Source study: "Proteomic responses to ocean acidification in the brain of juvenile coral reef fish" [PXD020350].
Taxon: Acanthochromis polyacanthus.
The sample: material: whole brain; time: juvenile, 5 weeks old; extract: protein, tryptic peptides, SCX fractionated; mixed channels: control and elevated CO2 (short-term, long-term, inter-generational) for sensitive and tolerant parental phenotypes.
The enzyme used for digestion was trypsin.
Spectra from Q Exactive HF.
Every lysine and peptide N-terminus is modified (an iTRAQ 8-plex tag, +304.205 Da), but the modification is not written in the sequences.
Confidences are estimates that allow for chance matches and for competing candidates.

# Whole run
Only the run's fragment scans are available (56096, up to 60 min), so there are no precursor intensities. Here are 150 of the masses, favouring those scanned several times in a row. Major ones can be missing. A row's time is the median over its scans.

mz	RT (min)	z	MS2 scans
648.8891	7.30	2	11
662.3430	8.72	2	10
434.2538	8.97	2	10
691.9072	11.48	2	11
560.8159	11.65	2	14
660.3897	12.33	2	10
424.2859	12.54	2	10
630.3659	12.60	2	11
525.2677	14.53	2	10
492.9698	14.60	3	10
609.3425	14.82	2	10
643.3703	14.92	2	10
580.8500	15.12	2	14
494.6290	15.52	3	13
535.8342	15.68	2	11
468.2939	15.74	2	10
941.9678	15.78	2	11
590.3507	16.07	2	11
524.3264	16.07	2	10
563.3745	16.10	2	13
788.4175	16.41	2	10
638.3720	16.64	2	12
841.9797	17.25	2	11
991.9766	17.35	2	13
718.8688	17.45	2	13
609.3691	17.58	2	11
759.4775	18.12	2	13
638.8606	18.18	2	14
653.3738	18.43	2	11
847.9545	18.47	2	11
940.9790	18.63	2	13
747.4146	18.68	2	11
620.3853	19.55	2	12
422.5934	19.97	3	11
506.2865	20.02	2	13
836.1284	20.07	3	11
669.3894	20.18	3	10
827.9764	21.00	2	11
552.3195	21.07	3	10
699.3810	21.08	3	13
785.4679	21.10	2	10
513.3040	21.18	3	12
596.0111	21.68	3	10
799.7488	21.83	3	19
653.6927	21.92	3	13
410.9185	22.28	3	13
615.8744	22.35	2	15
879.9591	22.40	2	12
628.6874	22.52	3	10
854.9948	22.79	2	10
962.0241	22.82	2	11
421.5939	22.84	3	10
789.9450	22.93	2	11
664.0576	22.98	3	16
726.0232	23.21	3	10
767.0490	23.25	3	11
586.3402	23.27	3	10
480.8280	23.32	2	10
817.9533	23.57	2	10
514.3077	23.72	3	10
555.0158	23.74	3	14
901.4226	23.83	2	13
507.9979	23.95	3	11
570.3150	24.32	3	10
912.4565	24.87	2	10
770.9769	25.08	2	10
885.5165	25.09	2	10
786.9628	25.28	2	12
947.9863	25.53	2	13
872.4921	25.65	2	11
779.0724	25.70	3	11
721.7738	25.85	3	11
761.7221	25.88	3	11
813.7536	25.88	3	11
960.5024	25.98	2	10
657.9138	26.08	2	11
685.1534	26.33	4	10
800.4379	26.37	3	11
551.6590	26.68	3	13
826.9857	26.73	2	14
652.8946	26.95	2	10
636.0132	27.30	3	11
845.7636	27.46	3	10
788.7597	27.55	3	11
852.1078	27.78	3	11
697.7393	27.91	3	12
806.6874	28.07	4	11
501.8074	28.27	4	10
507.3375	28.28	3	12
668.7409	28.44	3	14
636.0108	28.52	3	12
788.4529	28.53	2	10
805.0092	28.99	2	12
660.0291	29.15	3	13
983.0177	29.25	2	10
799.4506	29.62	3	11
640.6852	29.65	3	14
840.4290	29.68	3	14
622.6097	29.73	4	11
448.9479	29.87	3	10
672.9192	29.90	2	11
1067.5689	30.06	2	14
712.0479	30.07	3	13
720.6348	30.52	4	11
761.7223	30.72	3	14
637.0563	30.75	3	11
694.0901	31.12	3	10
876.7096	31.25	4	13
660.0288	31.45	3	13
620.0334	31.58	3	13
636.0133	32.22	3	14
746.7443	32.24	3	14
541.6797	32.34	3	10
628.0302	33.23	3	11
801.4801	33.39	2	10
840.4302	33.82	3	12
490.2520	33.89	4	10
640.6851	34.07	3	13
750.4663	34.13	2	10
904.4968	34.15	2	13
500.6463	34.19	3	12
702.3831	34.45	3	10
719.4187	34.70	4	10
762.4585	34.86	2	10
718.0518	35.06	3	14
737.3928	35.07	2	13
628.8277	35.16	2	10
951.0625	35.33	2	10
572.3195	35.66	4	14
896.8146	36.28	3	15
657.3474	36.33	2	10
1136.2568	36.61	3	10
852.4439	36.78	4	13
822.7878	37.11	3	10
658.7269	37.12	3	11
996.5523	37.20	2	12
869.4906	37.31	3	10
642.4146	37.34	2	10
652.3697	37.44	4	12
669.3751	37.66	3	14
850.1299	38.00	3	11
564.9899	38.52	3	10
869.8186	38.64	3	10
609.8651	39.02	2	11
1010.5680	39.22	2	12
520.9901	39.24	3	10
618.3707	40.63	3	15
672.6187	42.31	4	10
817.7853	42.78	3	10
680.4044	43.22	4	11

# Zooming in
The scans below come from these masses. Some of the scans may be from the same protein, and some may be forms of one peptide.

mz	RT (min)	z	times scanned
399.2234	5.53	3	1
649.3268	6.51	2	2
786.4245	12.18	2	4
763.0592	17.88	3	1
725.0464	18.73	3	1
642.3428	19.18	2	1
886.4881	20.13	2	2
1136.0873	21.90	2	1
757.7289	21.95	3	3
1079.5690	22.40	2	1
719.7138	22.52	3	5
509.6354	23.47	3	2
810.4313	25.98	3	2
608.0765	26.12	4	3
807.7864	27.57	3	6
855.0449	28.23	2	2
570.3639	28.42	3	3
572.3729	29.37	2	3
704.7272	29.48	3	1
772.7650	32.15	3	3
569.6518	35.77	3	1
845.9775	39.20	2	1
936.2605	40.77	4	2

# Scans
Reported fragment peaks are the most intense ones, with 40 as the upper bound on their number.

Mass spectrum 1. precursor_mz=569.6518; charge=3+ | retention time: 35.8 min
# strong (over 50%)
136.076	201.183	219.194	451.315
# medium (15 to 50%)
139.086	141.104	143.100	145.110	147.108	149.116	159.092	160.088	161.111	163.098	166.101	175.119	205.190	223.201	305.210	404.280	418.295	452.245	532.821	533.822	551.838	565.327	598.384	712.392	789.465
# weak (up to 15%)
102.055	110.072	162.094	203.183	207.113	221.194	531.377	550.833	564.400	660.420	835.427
Assigned peaks: 451.315: y1 +K | 598.384: y2 +F | 452.245: b1 +M[Oxidation] | 565.327: b2 +L | 712.392: b3 +F | 136.076: imm. Y | 305.210: tag ion
Rank 1: M[Oxidation]LFYSFFK
ID confidence: almost certain, 99%
Other contenders: none in contention

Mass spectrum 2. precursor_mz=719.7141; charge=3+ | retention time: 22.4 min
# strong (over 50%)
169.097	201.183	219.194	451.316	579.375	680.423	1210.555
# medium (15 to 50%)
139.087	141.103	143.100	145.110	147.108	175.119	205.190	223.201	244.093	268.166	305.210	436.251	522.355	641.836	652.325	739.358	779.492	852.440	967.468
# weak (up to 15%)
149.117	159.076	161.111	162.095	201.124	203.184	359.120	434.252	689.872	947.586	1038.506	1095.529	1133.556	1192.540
Assigned peaks: 451.316: y1 +K | 522.355: y2 +A | 579.375: y3 +G | 680.423: y4 +T | 779.492: y5 +V | 947.586: y7 +PA | 436.251: b1 +M | 652.325: b3 +SE | 739.358: b4 +S | 852.440: b5 +L | 967.468: b6 +D | 1038.506: b7 +A | 1095.529: b8 +G | 1210.555: b9 +D | 1192.540: b9-H2O | 141.103: PA-CO internal | 159.076: TG internal | 169.097: PA internal | 201.124: SL internal | 244.093: DAG internal | 268.166: PAV internal | 359.120: DAGD internal | 305.210: tag ion
Rank 1: MSESLDAGDPAVTGAK
ID confidence: almost certain, 99%
Other contenders: none in contention

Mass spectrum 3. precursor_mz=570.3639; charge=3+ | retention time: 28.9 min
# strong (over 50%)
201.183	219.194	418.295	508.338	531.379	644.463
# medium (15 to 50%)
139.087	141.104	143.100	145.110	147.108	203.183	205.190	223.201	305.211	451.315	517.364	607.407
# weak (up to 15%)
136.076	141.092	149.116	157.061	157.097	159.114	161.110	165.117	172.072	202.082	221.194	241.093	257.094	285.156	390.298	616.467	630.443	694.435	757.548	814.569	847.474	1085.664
Assigned peaks: 451.315: y1 +K | 508.338: y2 +G | 607.407: y3 +V | 694.435: y4 +S | 418.295: b1 +L | 531.379: b2 +L | 644.463: b3 +I | 757.548: b4 +I | 814.569: b5 +G | 390.298: a1 | 616.467: a3 | 157.097: VG internal | 172.072: GN internal | 202.082: NS internal | 285.156: IGN internal | 305.211: tag ion
Rank 1: LLIIGNSSVGK
ID confidence: about even, 50%
Other contenders: ILIIGNSSVGK (about even, 50%)
The sequence fits with Ile and with Leu.

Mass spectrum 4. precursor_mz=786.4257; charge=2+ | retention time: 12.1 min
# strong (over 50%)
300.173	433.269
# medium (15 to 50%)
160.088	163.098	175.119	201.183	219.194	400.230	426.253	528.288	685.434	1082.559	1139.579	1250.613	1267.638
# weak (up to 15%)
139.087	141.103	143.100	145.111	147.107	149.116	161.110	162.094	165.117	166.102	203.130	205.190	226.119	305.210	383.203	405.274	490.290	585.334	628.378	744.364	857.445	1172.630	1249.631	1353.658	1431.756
Assigned peaks: 175.119: y1 +R | 400.230: y3 +PQ | 528.288: y4 +Q | 744.364: y6 +SE | 857.445: y7 +L | 1082.559: y9 +PQ | 1139.579: y10 +G | 433.269: b1 +Q | 490.290: b2 +G | 1172.630: b8 | 383.203: y3-NH3 | 405.274: a1 | 305.210: tag ion
Rank 1: QGPQLSEQPQR
ID confidence: almost certain, 99%
Other contenders: none in contention

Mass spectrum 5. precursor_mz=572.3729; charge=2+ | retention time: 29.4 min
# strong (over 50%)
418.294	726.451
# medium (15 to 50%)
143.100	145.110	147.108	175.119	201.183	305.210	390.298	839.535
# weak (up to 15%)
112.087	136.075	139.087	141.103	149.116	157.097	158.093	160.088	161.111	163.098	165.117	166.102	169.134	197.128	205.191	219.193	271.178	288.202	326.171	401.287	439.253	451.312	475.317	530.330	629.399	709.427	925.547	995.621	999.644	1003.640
Assigned peaks: 175.119: y1 +R | 288.202: y2 +L | 401.287: y3 +L | 530.330: y4 +E | 629.399: y5 +V | 726.451: y6 +P | 418.294: b1 +I | 158.093: y1-NH3 | 271.178: y2-NH3 | 709.427: y6-NH3 | 390.298: a1 | 169.134: PV-CO internal | 197.128: PV internal | 326.171: PVE internal | 439.253: PVEL internal | 112.087: imm. R-NH3 | 305.210: tag ion
Rank 1: IPVELLR
ID confidence: highly likely, 95%
Other contenders: none in contention

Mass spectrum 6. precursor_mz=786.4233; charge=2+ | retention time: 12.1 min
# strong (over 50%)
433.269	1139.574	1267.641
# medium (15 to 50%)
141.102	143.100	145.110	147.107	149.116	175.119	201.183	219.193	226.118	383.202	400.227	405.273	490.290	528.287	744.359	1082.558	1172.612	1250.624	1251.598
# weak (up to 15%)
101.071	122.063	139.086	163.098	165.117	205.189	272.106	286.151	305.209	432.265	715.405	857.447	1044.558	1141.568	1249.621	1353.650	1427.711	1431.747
The same precursor as scan 4 and at about the same time. Recurring here: that scan's b8, y1, y3, y4, y6, y7, y9 and y10.
Assigned peaks: 175.119: y1 +R | 400.227: y3 +PQ | 528.287: y4 +Q | 744.359: y6 +SE | 857.447: y7 +L | 1082.558: y9 +PQ | 1139.574: y10 +G | 433.269: b1 +Q | 490.290: b2 +G | 715.405: b4 +PQ | 1044.558: b7 +LSE | 1172.612: b8 +Q | 286.151: y2-NH3 | 383.202: y3-NH3 | 405.273: a1 | 226.118: PQ internal | 101.071: imm. Q | 305.209: tag ion
Rank 1: QGPQLSEQPQR
ID confidence: almost certain, 99%
Other contenders: none in contention

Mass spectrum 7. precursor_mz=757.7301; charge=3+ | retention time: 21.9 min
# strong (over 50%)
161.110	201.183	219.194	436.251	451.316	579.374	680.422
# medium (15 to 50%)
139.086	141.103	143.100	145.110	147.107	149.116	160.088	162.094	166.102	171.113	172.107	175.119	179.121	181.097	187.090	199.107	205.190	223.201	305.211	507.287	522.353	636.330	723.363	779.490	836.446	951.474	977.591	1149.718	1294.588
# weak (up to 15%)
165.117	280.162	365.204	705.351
Assigned peaks: 451.316: y1 +K | 522.353: y2 +A | 579.374: y3 +G | 680.422: y4 +T | 779.490: y5 +V | 977.591: y7 +PT | 436.251: b1 +M | 507.287: b2 +A | 636.330: b3 +E | 723.363: b4 +S | 836.446: b5 +L | 951.474: b6 +D | 1294.588: b9 +NND | 705.351: b4-H2O | 171.113: PT-CO internal | 181.097: PT-H2O internal | 199.107: PT internal | 305.211: tag ion
Rank 1: MAESLDNNDPTVTGAK
ID confidence: almost certain, 99%
Other contenders: none in contention

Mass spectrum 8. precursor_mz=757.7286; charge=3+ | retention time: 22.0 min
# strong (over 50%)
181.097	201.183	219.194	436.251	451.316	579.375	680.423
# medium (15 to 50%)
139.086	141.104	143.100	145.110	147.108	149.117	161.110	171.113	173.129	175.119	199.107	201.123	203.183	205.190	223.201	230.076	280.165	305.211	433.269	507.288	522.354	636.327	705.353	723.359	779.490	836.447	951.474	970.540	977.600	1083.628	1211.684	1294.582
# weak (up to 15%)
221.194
Same precursor as scan 7 and at about the same time. Recurring here: scan 7's b5, b6, b9, y1, y2, y3, y4 and y5.
Assigned peaks: 451.316: y1 +K | 522.354: y2 +A | 579.375: y3 +G | 680.423: y4 +T | 779.490: y5 +V | 436.251: b1 +M | 507.288: b2 +A | 636.327: b3 +E | 723.359: b4 +S | 836.447: b5 +L | 951.474: b6 +D | 1294.582: b9 +NND | 705.353: b4-H2O | 305.211: tag ion
Rank 1: MAESLDNNDPTVTGAK
ID confidence: almost certain, 99%
Other contenders: none in contention

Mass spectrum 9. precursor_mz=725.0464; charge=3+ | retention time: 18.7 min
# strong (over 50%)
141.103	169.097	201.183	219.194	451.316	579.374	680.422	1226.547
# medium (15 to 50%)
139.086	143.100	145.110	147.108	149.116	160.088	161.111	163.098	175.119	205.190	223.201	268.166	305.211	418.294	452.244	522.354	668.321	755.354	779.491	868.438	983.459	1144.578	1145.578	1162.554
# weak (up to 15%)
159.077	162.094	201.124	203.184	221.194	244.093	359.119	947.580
Relative to scan 2, this peptide measures about 16.00 Da heavier. Recurring here: that scan's y1, y2, y3, y4, y5 and y7. Shifted by that mass: scan 2's b1 to 452.244, b3 to 668.321, b4 to 755.354, b5 to 868.438, b6 to 983.459.
Assigned peaks: 451.316: y1 +K | 522.354: y2 +A | 579.374: y3 +G | 680.422: y4 +T | 779.491: y5 +V | 947.580: y7 +PA | 452.244: b1 +M[Oxidation] | 668.321: b3 +SE | 755.354: b4 +S | 868.438: b5 +L | 983.459: b6 +D | 1226.547: b9 +AGD | 1162.554: b9-CH4SO | 244.093: DAG internal | 268.166: PAV internal | 359.119: DAGD internal | 305.211: tag ion
Rank 1: M[Oxidation]SESLDAGDPAVTGAK
ID confidence: almost certain, 99%
Other contenders: none in contention

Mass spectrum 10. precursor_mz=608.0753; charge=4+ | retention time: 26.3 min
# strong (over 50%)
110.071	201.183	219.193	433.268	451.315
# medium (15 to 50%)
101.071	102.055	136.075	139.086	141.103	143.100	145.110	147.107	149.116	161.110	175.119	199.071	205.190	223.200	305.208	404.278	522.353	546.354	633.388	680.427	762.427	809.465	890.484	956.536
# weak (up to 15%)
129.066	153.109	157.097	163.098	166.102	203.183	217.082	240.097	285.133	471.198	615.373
Assigned peaks: 451.315: y1 +K | 522.353: y2 +A | 680.427: y4 +AS | 809.465: y5 +E | 956.536: y6 +F | 433.268: b1 +Q | 546.354: b2 +L | 633.388: b3 +S | 762.427: b4 +E | 890.484: b5 +Q | 615.373: b3-H2O | 471.198: GFEH internal | 101.071: imm. Q | 102.055: imm. E | 110.071: imm. H
Rank 1: QLSEQLGFEHFEASAK
ID confidence: almost certain, 99%
Other contenders: none in contention

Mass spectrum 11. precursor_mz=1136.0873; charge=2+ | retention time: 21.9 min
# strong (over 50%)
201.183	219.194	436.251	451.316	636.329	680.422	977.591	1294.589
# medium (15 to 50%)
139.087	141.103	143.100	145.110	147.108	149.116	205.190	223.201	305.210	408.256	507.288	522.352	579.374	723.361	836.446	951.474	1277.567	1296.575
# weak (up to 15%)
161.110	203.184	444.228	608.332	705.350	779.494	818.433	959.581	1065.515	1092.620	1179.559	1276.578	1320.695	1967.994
The same neutral mass as scan 8, in a different charge state and at about the same time. Shared peaks include scan 8's b5, b6, b9, y1, y2, y3, y4 and y5.
Assigned peaks: 451.316: y1 +K | 522.352: y2 +A | 579.374: y3 +G | 680.422: y4 +T | 779.494: y5 +V | 977.591: y7 +PT | 1092.620: y8 +D | 1320.695: y10 +NN | 818.433: y13²⁺ +SLD | 436.251: b1 +M | 507.288: b2 +A | 636.329: b3 +E | 723.361: b4 +S | 836.446: b5 +L | 951.474: b6 +D | 1065.515: b7 +N | 1179.559: b8 +N | 1294.589: b9 +D | 959.581: y7-H2O | 705.350: b4-H2O | 1276.578: b9-H2O | 1277.567: b9-NH3 | 408.256: a1 | 608.332: a3 | 305.210: tag ion
Rank 1: MAESLDNNDPTVTGAK
ID confidence: almost certain, 99%
Other contenders: none in contention

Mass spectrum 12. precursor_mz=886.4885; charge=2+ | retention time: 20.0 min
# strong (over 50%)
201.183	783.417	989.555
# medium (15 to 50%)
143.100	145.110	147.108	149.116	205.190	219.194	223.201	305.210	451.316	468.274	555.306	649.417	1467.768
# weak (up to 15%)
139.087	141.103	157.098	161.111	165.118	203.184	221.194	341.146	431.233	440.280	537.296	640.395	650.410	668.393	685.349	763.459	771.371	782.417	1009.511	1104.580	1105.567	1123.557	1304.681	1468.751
Assigned peaks: 451.316: y1 +K | 649.417: y3 +PT | 763.459: y4 +N | 989.555: y6 +PE | 1104.580: y7 +D | 468.274: b1 +Y | 555.306: b2 +S | 668.393: b3 +L | 783.417: b4 +D | 1009.511: b6 +PE | 1123.557: b7 +N | 537.296: b2-H2O | 440.280: a1 | 640.395: a3 | 341.146: PEN internal | 305.210: tag ion
Rank 1: YSLDPENPTK
ID confidence: almost certain, 99%
Other contenders: none in contention

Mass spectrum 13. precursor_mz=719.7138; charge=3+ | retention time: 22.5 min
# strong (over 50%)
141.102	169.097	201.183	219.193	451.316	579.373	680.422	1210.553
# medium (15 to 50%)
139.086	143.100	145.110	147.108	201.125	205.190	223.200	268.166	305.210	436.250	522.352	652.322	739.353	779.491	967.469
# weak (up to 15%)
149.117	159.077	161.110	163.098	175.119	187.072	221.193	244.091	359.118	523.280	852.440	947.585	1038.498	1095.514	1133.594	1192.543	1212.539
Same precursor as scan 2 and at about the same time. The peaks in common include scan 2's b8, b9, y1, y2, y3, y4, y5 and y7.
Assigned peaks: 451.316: y1 +K | 522.352: y2 +A | 579.373: y3 +G | 680.422: y4 +T | 779.491: y5 +V | 947.585: y7 +PA | 436.250: b1 +M | 523.280: b2 +S | 652.322: b3 +E | 739.353: b4 +S | 852.440: b5 +L | 967.469: b6 +D | 1038.498: b7 +A | 1095.514: b8 +G | 1210.553: b9 +D | 1192.543: b9-H2O | 141.102: PA-CO internal | 159.077: TG internal | 169.097: PA internal | 187.072: DA internal | 244.091: DAG internal | 268.166: PAV internal | 359.118: DAGD internal | 305.210: tag ion
Rank 1: MSESLDAGDPAVTGAK
ID confidence: almost certain, 99%
Other contenders: none in contention

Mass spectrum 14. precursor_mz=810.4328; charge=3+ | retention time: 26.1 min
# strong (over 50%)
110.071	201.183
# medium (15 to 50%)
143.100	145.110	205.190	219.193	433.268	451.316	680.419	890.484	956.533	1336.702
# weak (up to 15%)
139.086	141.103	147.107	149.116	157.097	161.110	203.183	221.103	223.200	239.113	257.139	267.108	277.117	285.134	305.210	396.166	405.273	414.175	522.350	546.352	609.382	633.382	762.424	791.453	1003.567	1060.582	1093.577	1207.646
The same neutral mass as scan 10, at another charge and at about the same time. Recurring here: scan 10's b2, b3, b4, b5, y1, y2, y4 and y6.
Assigned peaks: 451.316: y1 +K | 522.350: y2 +A | 609.382: y3 +S | 680.419: y4 +A | 956.533: y6 +FE | 1093.577: y7 +H | 433.268: b1 +Q | 546.352: b2 +L | 633.382: b3 +S | 762.424: b4 +E | 890.484: b5 +Q | 1003.567: b6 +L | 1060.582: b7 +G | 1207.646: b8 +F | 1336.702: b9 +E | 791.453: y5-H2O | 405.273: a1 | 239.113: EH-CO internal | 257.139: HF-CO internal | 267.108: EH internal | 277.117: FE internal | 285.134: HF internal | 396.166: FEH-H2O internal | 414.175: FEH internal | 110.071: imm. H | 305.210: tag ion
Rank 1: QLSEQLGFEHFEASAK
ID confidence: almost certain, 99%
Other contenders: none in contention

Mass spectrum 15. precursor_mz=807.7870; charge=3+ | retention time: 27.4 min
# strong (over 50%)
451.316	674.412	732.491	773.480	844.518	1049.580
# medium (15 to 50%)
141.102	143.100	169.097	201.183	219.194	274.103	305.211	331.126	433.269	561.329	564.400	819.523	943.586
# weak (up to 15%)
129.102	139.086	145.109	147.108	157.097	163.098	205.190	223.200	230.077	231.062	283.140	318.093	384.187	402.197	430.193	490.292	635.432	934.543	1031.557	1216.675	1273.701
Assigned peaks: nothing assigned
Rank 1: none found

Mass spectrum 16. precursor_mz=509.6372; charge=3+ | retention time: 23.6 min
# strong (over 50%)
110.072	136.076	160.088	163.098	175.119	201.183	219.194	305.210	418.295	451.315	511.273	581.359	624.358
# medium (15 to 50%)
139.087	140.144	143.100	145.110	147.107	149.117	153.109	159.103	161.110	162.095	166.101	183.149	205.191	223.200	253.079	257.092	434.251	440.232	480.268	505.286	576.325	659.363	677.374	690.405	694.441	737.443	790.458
Assigned peaks: 175.119: y1 +R | 440.232: y4 +AGH | 511.273: y5 +A | 624.358: y6 +L | 737.443: y7 +I | 434.251: b1 +E | 505.286: b2 +A | 576.325: b3 +A | 677.374: b4 +T | 790.458: b5 +L | 659.363: b4-H2O | 110.072: imm. H | 305.210: tag ion
Rank 1: EAATLILAAGHR
ID confidence: almost certain, 99%
Other contenders: none in contention

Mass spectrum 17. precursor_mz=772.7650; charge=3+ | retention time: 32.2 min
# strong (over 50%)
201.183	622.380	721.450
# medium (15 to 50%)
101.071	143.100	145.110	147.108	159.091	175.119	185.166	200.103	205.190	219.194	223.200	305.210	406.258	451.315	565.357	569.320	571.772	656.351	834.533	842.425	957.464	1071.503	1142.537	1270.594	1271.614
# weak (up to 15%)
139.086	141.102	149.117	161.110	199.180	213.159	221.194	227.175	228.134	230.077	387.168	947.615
Assigned peaks: 451.315: y1 +K | 565.357: y2 +N | 622.380: y3 +G | 721.450: y4 +V | 834.533: y5 +L | 947.615: y6 +L | 406.258: b1 +T | 569.320: b2 +Y | 656.351: b3 +S | 842.425: b4 +W | 957.464: b5 +D | 1071.503: b6 +N | 1142.537: b7 +A | 1270.594: b8 +Q | 185.166: VL-CO internal | 199.180: LL-CO internal | 200.103: AQ internal | 213.159: VL internal | 227.175: LL internal | 228.134: QV internal | 230.077: DN internal | 101.071: imm. Q | 159.091: imm. W | 305.210: tag ion
Rank 1: TYSWDNAQVLLVGNK
ID confidence: more likely than not, 65%
Other contenders: TYSWDNAQVILVGNK (less likely, 35%)
The sequence fits with Ile and with Leu.

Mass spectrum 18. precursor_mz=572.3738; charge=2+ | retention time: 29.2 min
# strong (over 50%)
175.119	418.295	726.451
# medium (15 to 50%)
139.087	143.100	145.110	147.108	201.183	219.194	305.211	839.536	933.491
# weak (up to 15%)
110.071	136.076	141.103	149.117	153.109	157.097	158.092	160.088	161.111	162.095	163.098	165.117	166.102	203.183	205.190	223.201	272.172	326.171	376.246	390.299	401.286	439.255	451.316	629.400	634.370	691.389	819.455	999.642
The same precursor as scan 5 and at about the same time. Shared peaks include that scan's b1, y1, y3, y5 and y6.
Assigned peaks: 175.119: y1 +R | 401.286: y3 +LL | 629.400: y5 +VE | 726.451: y6 +P | 418.295: b1 +I | 158.092: y1-NH3 | 390.299: a1 | 326.171: PVE internal | 439.255: PVEL internal | 305.211: tag ion
Rank 1: IPVELLR
ID confidence: highly likely, 90%
Other contenders: none in contention

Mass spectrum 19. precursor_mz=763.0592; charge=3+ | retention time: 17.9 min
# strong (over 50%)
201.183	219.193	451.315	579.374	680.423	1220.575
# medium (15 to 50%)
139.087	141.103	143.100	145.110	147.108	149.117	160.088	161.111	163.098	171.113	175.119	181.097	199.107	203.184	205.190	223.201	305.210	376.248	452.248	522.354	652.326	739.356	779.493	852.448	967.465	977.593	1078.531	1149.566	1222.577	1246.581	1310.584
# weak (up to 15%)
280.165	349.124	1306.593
Relative to scan 7, the neutral mass is about 15.99 Da heavier. The peaks in common include that scan's y1, y2, y3, y4, y5 and y7. Shifted by that mass: that scan's b1 to 452.248, b3 to 652.326, b4 to 739.356, b5 to 852.448, b6 to 967.465.
Assigned peaks: 451.315: y1 +K | 522.354: y2 +A | 579.374: y3 +G | 680.423: y4 +T | 779.493: y5 +V | 977.593: y7 +PT | 452.248: b1 +M[Oxidation] | 652.326: b3 +AE | 739.356: b4 +S | 852.448: b5 +L | 967.465: b6 +D | 1310.584: b9 +NND | 1246.581: b9-CH4SO | 305.210: tag ion
Rank 1: M[Oxidation]AESLDNNDPTVTGAK
ID confidence: almost certain, 99%
Other contenders: none in contention

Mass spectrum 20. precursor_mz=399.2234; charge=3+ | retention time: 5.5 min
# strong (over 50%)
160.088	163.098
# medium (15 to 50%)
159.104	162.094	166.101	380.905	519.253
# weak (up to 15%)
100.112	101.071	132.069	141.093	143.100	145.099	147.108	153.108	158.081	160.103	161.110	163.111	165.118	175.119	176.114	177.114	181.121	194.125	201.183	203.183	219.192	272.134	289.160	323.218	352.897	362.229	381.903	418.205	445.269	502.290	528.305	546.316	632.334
Assigned peaks: nothing assigned
Rank 1: unknown

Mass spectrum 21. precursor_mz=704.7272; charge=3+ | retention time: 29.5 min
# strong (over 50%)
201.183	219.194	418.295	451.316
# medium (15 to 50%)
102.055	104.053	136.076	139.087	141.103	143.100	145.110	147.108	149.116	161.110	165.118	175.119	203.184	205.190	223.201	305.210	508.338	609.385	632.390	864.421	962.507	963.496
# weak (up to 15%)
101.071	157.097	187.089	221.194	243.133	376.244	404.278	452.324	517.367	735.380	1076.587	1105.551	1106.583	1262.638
Assigned peaks: 451.316: y1 +K | 508.338: y2 +G | 609.385: y3 +T | 418.295: b1 +L | 735.380: b4 +SDD | 864.421: b5 +E | 963.496: b6 +V | 1262.638: b9 +LEG | 101.071: imm. Q | 102.055: imm. E | 305.210: tag ion
Rank 1: LSDDEVLEGLQTGK
ID confidence: almost certain, 99%
Other contenders: none in contention

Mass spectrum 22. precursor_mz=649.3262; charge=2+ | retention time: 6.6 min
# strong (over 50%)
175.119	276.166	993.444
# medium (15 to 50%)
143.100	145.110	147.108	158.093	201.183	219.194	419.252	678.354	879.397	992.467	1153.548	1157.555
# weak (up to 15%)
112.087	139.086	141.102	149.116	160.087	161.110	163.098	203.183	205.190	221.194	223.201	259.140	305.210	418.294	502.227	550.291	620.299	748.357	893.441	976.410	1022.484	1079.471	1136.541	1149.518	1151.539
Assigned peaks: nothing assigned
Rank 1: none found

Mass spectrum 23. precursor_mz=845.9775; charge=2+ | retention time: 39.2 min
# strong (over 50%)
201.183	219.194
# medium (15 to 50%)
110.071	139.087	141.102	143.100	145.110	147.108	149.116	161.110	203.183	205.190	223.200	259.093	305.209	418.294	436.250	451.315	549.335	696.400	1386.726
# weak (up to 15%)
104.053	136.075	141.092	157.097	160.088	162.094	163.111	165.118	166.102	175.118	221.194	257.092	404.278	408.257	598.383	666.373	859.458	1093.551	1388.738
Compared with scan 1, the neutral mass is about 15.99 Da lighter. The peaks in common include scan 1's y1 and y2. Moved by the same mass: scan 1's b1 to 436.250, b2 to 549.335, b3 to 696.400.
Assigned peaks: 451.315: y1 +K | 598.383: y2 +F | 436.250: b1 +M | 549.335: b2 +L | 696.400: b3 +F | 859.458: b4 +Y | 1093.551: b6 +SF | 408.257: a1 | 104.053: imm. M | 136.075: imm. Y | 305.209: tag ion
Rank 1: MLFYSFFK
ID confidence: almost certain, 99%
Other contenders: none in contention

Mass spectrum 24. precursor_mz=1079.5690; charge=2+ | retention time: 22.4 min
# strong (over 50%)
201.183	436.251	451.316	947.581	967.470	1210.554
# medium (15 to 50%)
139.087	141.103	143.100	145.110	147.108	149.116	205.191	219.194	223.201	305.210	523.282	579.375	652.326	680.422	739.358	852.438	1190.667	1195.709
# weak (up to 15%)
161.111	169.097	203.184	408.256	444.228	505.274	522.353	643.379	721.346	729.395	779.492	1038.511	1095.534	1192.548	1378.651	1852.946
Assigned peaks: 451.316: y1 +K | 522.353: y2 +A | 579.375: y3 +G | 680.422: y4 +T | 779.492: y5 +V | 947.581: y7 +PA | 1190.667: y10 +AGD | 436.251: b1 +M | 523.282: b2 +S | 652.326: b3 +E | 739.358: b4 +S | 852.438: b5 +L | 967.470: b6 +D | 1038.511: b7 +A | 1095.534: b8 +G | 1210.554: b9 +D | 1378.651: b11 +PA | 505.274: b2-H2O | 721.346: b4-H2O | 1192.548: b9-H2O | 408.256: a1 | 141.103: PA-CO internal | 169.097: PA internal | 305.210: tag ion
Rank 1: MSESLDAGDPAVTGAK at M+1
ID confidence: almost certain, 99%
Other contenders: none in contention

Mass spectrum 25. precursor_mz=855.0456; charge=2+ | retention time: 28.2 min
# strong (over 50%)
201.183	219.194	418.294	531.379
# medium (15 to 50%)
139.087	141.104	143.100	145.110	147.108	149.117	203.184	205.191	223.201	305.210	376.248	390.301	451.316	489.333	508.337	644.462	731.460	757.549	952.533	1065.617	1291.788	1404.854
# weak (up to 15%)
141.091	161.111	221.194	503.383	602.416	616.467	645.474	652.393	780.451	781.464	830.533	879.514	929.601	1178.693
Assigned peaks: 451.316: y1 +K | 508.337: y2 +G | 781.464: y5 +SSV | 952.533: y7 +GN | 1065.617: y8 +I | 1178.693: y9 +I | 1291.788: y10 +L | 418.294: b1 +L | 531.379: b2 +L | 644.462: b3 +I | 757.549: b4 +I | 390.301: a1 | 503.383: a2 | 616.467: a3 | 305.210: tag ion
Rank 1: LLIIGNSSVGK
ID confidence: about even, 50%
Other contenders: ILIIGNSSVGK (about even, 50%)
The sequence fits with Ile and with Leu.
Probable second peptide in the scan: ALLEVVQSGGK (2+), giving 489.333: b2 | 602.416: b3 | 652.393: y4 | 731.460: b4 | 780.451: y5 | 879.514: y6

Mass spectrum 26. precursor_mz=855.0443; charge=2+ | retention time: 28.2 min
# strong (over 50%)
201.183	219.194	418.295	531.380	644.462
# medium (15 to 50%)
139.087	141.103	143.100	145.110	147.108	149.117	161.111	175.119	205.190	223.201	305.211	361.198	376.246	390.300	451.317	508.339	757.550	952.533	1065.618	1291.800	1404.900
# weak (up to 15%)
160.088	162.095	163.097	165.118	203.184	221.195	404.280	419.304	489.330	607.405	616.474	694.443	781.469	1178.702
Assigned peaks: 451.317: y1 +K | 508.339: y2 +G | 607.405: y3 +V | 694.443: y4 +S | 781.469: y5 +S | 952.533: y7 +GN | 1065.618: y8 +I | 1178.702: y9 +I | 418.295: b1 +L | 531.380: b2 +L | 644.462: b3 +I | 757.550: b4 +I | 390.300: a1 | 616.474: a3 | 305.211: tag ion
Rank 1: LLIIGNSSVGK
ID confidence: about even, 50%
Other contenders: ILIIGNSSVGK (about even, 50%)
The sequence fits with Ile and with Leu.

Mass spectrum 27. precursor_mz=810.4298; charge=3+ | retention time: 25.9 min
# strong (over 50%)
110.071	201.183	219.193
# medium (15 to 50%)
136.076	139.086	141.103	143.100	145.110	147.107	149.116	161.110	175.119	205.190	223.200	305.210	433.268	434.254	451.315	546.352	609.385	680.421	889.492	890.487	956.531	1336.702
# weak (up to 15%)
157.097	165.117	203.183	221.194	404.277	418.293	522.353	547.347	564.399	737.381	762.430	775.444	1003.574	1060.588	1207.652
Same neutral mass as scan 10, at another charge and at about the same time. Recurring here: that scan's b1, b2, b4, b5, y1, y2, y4 and y6.
Assigned peaks: 451.315: y1 +K | 522.353: y2 +A | 609.385: y3 +S | 680.421: y4 +A | 956.531: y6 +FE | 433.268: b1 +Q | 546.352: b2 +L | 762.430: b4 +SE | 890.487: b5 +Q | 1003.574: b6 +L | 1060.588: b7 +G | 1207.652: b8 +F | 1336.702: b9 +E | 737.381: b10²⁺ +H | 110.071: imm. H | 305.210: tag ion
Rank 1: QLSEQLGFEHFEASAK
ID confidence: highly likely, 90%
Other contenders: none in contention

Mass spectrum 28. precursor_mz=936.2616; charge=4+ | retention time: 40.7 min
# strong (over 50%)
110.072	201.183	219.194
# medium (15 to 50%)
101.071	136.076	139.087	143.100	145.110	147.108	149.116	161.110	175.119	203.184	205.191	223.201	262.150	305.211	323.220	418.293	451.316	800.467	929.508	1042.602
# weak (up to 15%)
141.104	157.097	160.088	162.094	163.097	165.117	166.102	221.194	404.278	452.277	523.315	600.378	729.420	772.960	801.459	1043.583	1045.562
Assigned peaks: nothing assigned
Rank 1: not identified

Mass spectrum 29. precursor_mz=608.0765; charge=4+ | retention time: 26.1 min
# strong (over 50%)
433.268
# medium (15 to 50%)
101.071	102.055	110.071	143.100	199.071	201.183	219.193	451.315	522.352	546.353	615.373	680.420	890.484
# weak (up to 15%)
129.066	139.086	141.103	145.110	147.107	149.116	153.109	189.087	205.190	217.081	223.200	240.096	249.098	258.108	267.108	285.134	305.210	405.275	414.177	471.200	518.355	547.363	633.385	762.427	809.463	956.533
Same neutral mass as scan 14, at another charge and at about the same time. Shared peaks include scan 14's b2, b3, b4, b5, y1, y2, y4 and y6.
Assigned peaks: 451.315: y1 +K | 522.352: y2 +A | 680.420: y4 +AS | 809.463: y5 +E | 956.533: y6 +F | 433.268: b1 +Q | 546.353: b2 +L | 633.385: b3 +S | 762.427: b4 +E | 890.484: b5 +Q | 615.373: b3-H2O | 405.275: a1 | 518.355: a2 | 189.087: SE-CO internal | 199.071: SE-H2O internal | 217.081: SE internal | 240.096: EQ-H2O internal | 249.098: EH-H2O internal | 258.108: EQ internal | 267.108: EH internal | 285.134: HF internal | 414.177: FEH internal | 471.200: GFEH internal | 101.071: imm. Q | 102.055: imm. E | 110.071: imm. H | 305.210: tag ion
Rank 1: QLSEQLGFEHFEASAK
ID confidence: almost certain, 99%
Other contenders: none in contention

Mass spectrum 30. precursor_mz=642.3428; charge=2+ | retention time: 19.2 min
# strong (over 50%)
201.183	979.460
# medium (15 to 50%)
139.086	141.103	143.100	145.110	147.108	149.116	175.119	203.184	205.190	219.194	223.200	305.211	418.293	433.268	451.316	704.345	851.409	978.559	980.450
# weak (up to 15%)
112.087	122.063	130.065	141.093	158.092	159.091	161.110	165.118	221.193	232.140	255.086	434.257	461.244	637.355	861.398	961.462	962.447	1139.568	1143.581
Assigned peaks: 175.119: y1 +R | 232.140: y2 +G | 461.244: y4 +TQ | 704.345: y6 +GW | 851.409: y7 +F | 433.268: b1 +Q | 637.355: b3 +FG | 158.092: y1-NH3 | 112.087: imm. R-NH3 | 159.091: imm. W | 305.211: tag ion
Rank 1: QFGWTQGR
ID confidence: almost certain, 99%
Other contenders: none in contention

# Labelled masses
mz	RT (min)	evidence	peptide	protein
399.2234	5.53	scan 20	unlabelled	-
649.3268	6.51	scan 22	unlabelled	-
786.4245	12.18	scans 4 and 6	QGPQLSEQPQR	Ras-related protein Rab-3 (A0A3Q1I4K9)
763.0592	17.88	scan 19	M[Oxidation]AESLDNNDPTVTGAK	Ras-related protein Rab-3 (A0A3Q1I4K9)
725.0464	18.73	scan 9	M[Oxidation]SESLDAGDPAVTGAK	a variant or close relative of Ras-related protein Rab-3 (A0A3Q1I4K9)
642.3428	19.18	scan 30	QFGWTQGR	Large ribosomal subunit protein uL22 (A0A3Q1GMA2)
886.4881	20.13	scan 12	YSLDPENPTK	Large ribosomal subunit protein uL22 (A0A3Q1GMA2)
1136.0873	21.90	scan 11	MAESLDNNDPTVTGAK	Ras-related protein Rab-3 (A0A3Q1I4K9)
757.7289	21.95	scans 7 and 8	MAESLDNNDPTVTGAK	Ras-related protein Rab-3 (A0A3Q1I4K9)
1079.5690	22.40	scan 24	MSESLDAGDPAVTGAK at M+1	a variant or close relative of Ras-related protein Rab-3 (A0A3Q1I4K9)
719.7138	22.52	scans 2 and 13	MSESLDAGDPAVTGAK	a variant or close relative of Ras-related protein Rab-3 (A0A3Q1I4K9)
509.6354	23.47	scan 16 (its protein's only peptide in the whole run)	EAATLILAAGHR	Acyl-coenzyme A diphosphatase NUDT19 (A0A3Q1EM16) (rests on one peptide)
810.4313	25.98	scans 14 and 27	QLSEQLGFEHFEASAK	Ras-related protein Rab-3 (A0A3Q1I4K9)
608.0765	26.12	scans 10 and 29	QLSEQLGFEHFEASAK	Ras-related protein Rab-3 (A0A3Q1I4K9)
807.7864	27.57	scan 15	unlabelled	-
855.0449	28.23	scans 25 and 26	LLIIGNSSVGK (I or L uncertain)	Ras-related protein Rab-3 (A0A3Q1I4K9)
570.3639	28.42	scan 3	LLIIGNSSVGK (I or L uncertain)	Ras-related protein Rab-3 (A0A3Q1I4K9)
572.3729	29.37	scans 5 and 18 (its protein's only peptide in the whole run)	IPVELLR	Eukaryotic translation elongation factor 1 delta b (guanine nucleotide exchange protein) (A0A3Q1GV14) (rests on one peptide)
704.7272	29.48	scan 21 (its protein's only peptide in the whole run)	LSDDEVLEGLQTGK	Inactive tyrosine-protein kinase 7 (A0A3Q1GTA4) (rests on one peptide)
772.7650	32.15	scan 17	TYSWDNAQVLLVGNK (I or L uncertain)	Ras-related protein Rab-3 (A0A3Q1I4K9)
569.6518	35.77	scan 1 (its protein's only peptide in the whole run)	M[Oxidation]LFYSFFK	U6 snRNA-associated Sm-like protein LSm2 (A0A3Q1GAB9) (rests on one peptide)
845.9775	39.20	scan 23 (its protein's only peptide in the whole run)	MLFYSFFK	U6 snRNA-associated Sm-like protein LSm2 (A0A3Q1GAB9) (rests on one peptide)
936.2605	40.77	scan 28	unlabelled	-

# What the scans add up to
- Scans 2, 3, 4, 6, 7, 8, 9, 10, 11, 13, 14, 17, 19, 24, 25, 26, 27 and 29: 6 peptides of Ras-related protein Rab-3 (A0A3Q1I4K9) or of its close relatives.
- Scans 12 and 30: 2 peptides of Large ribosomal subunit protein uL22 (A0A3Q1GMA2). These scans cover residues 4-13 and 75-82 of its 184 residues.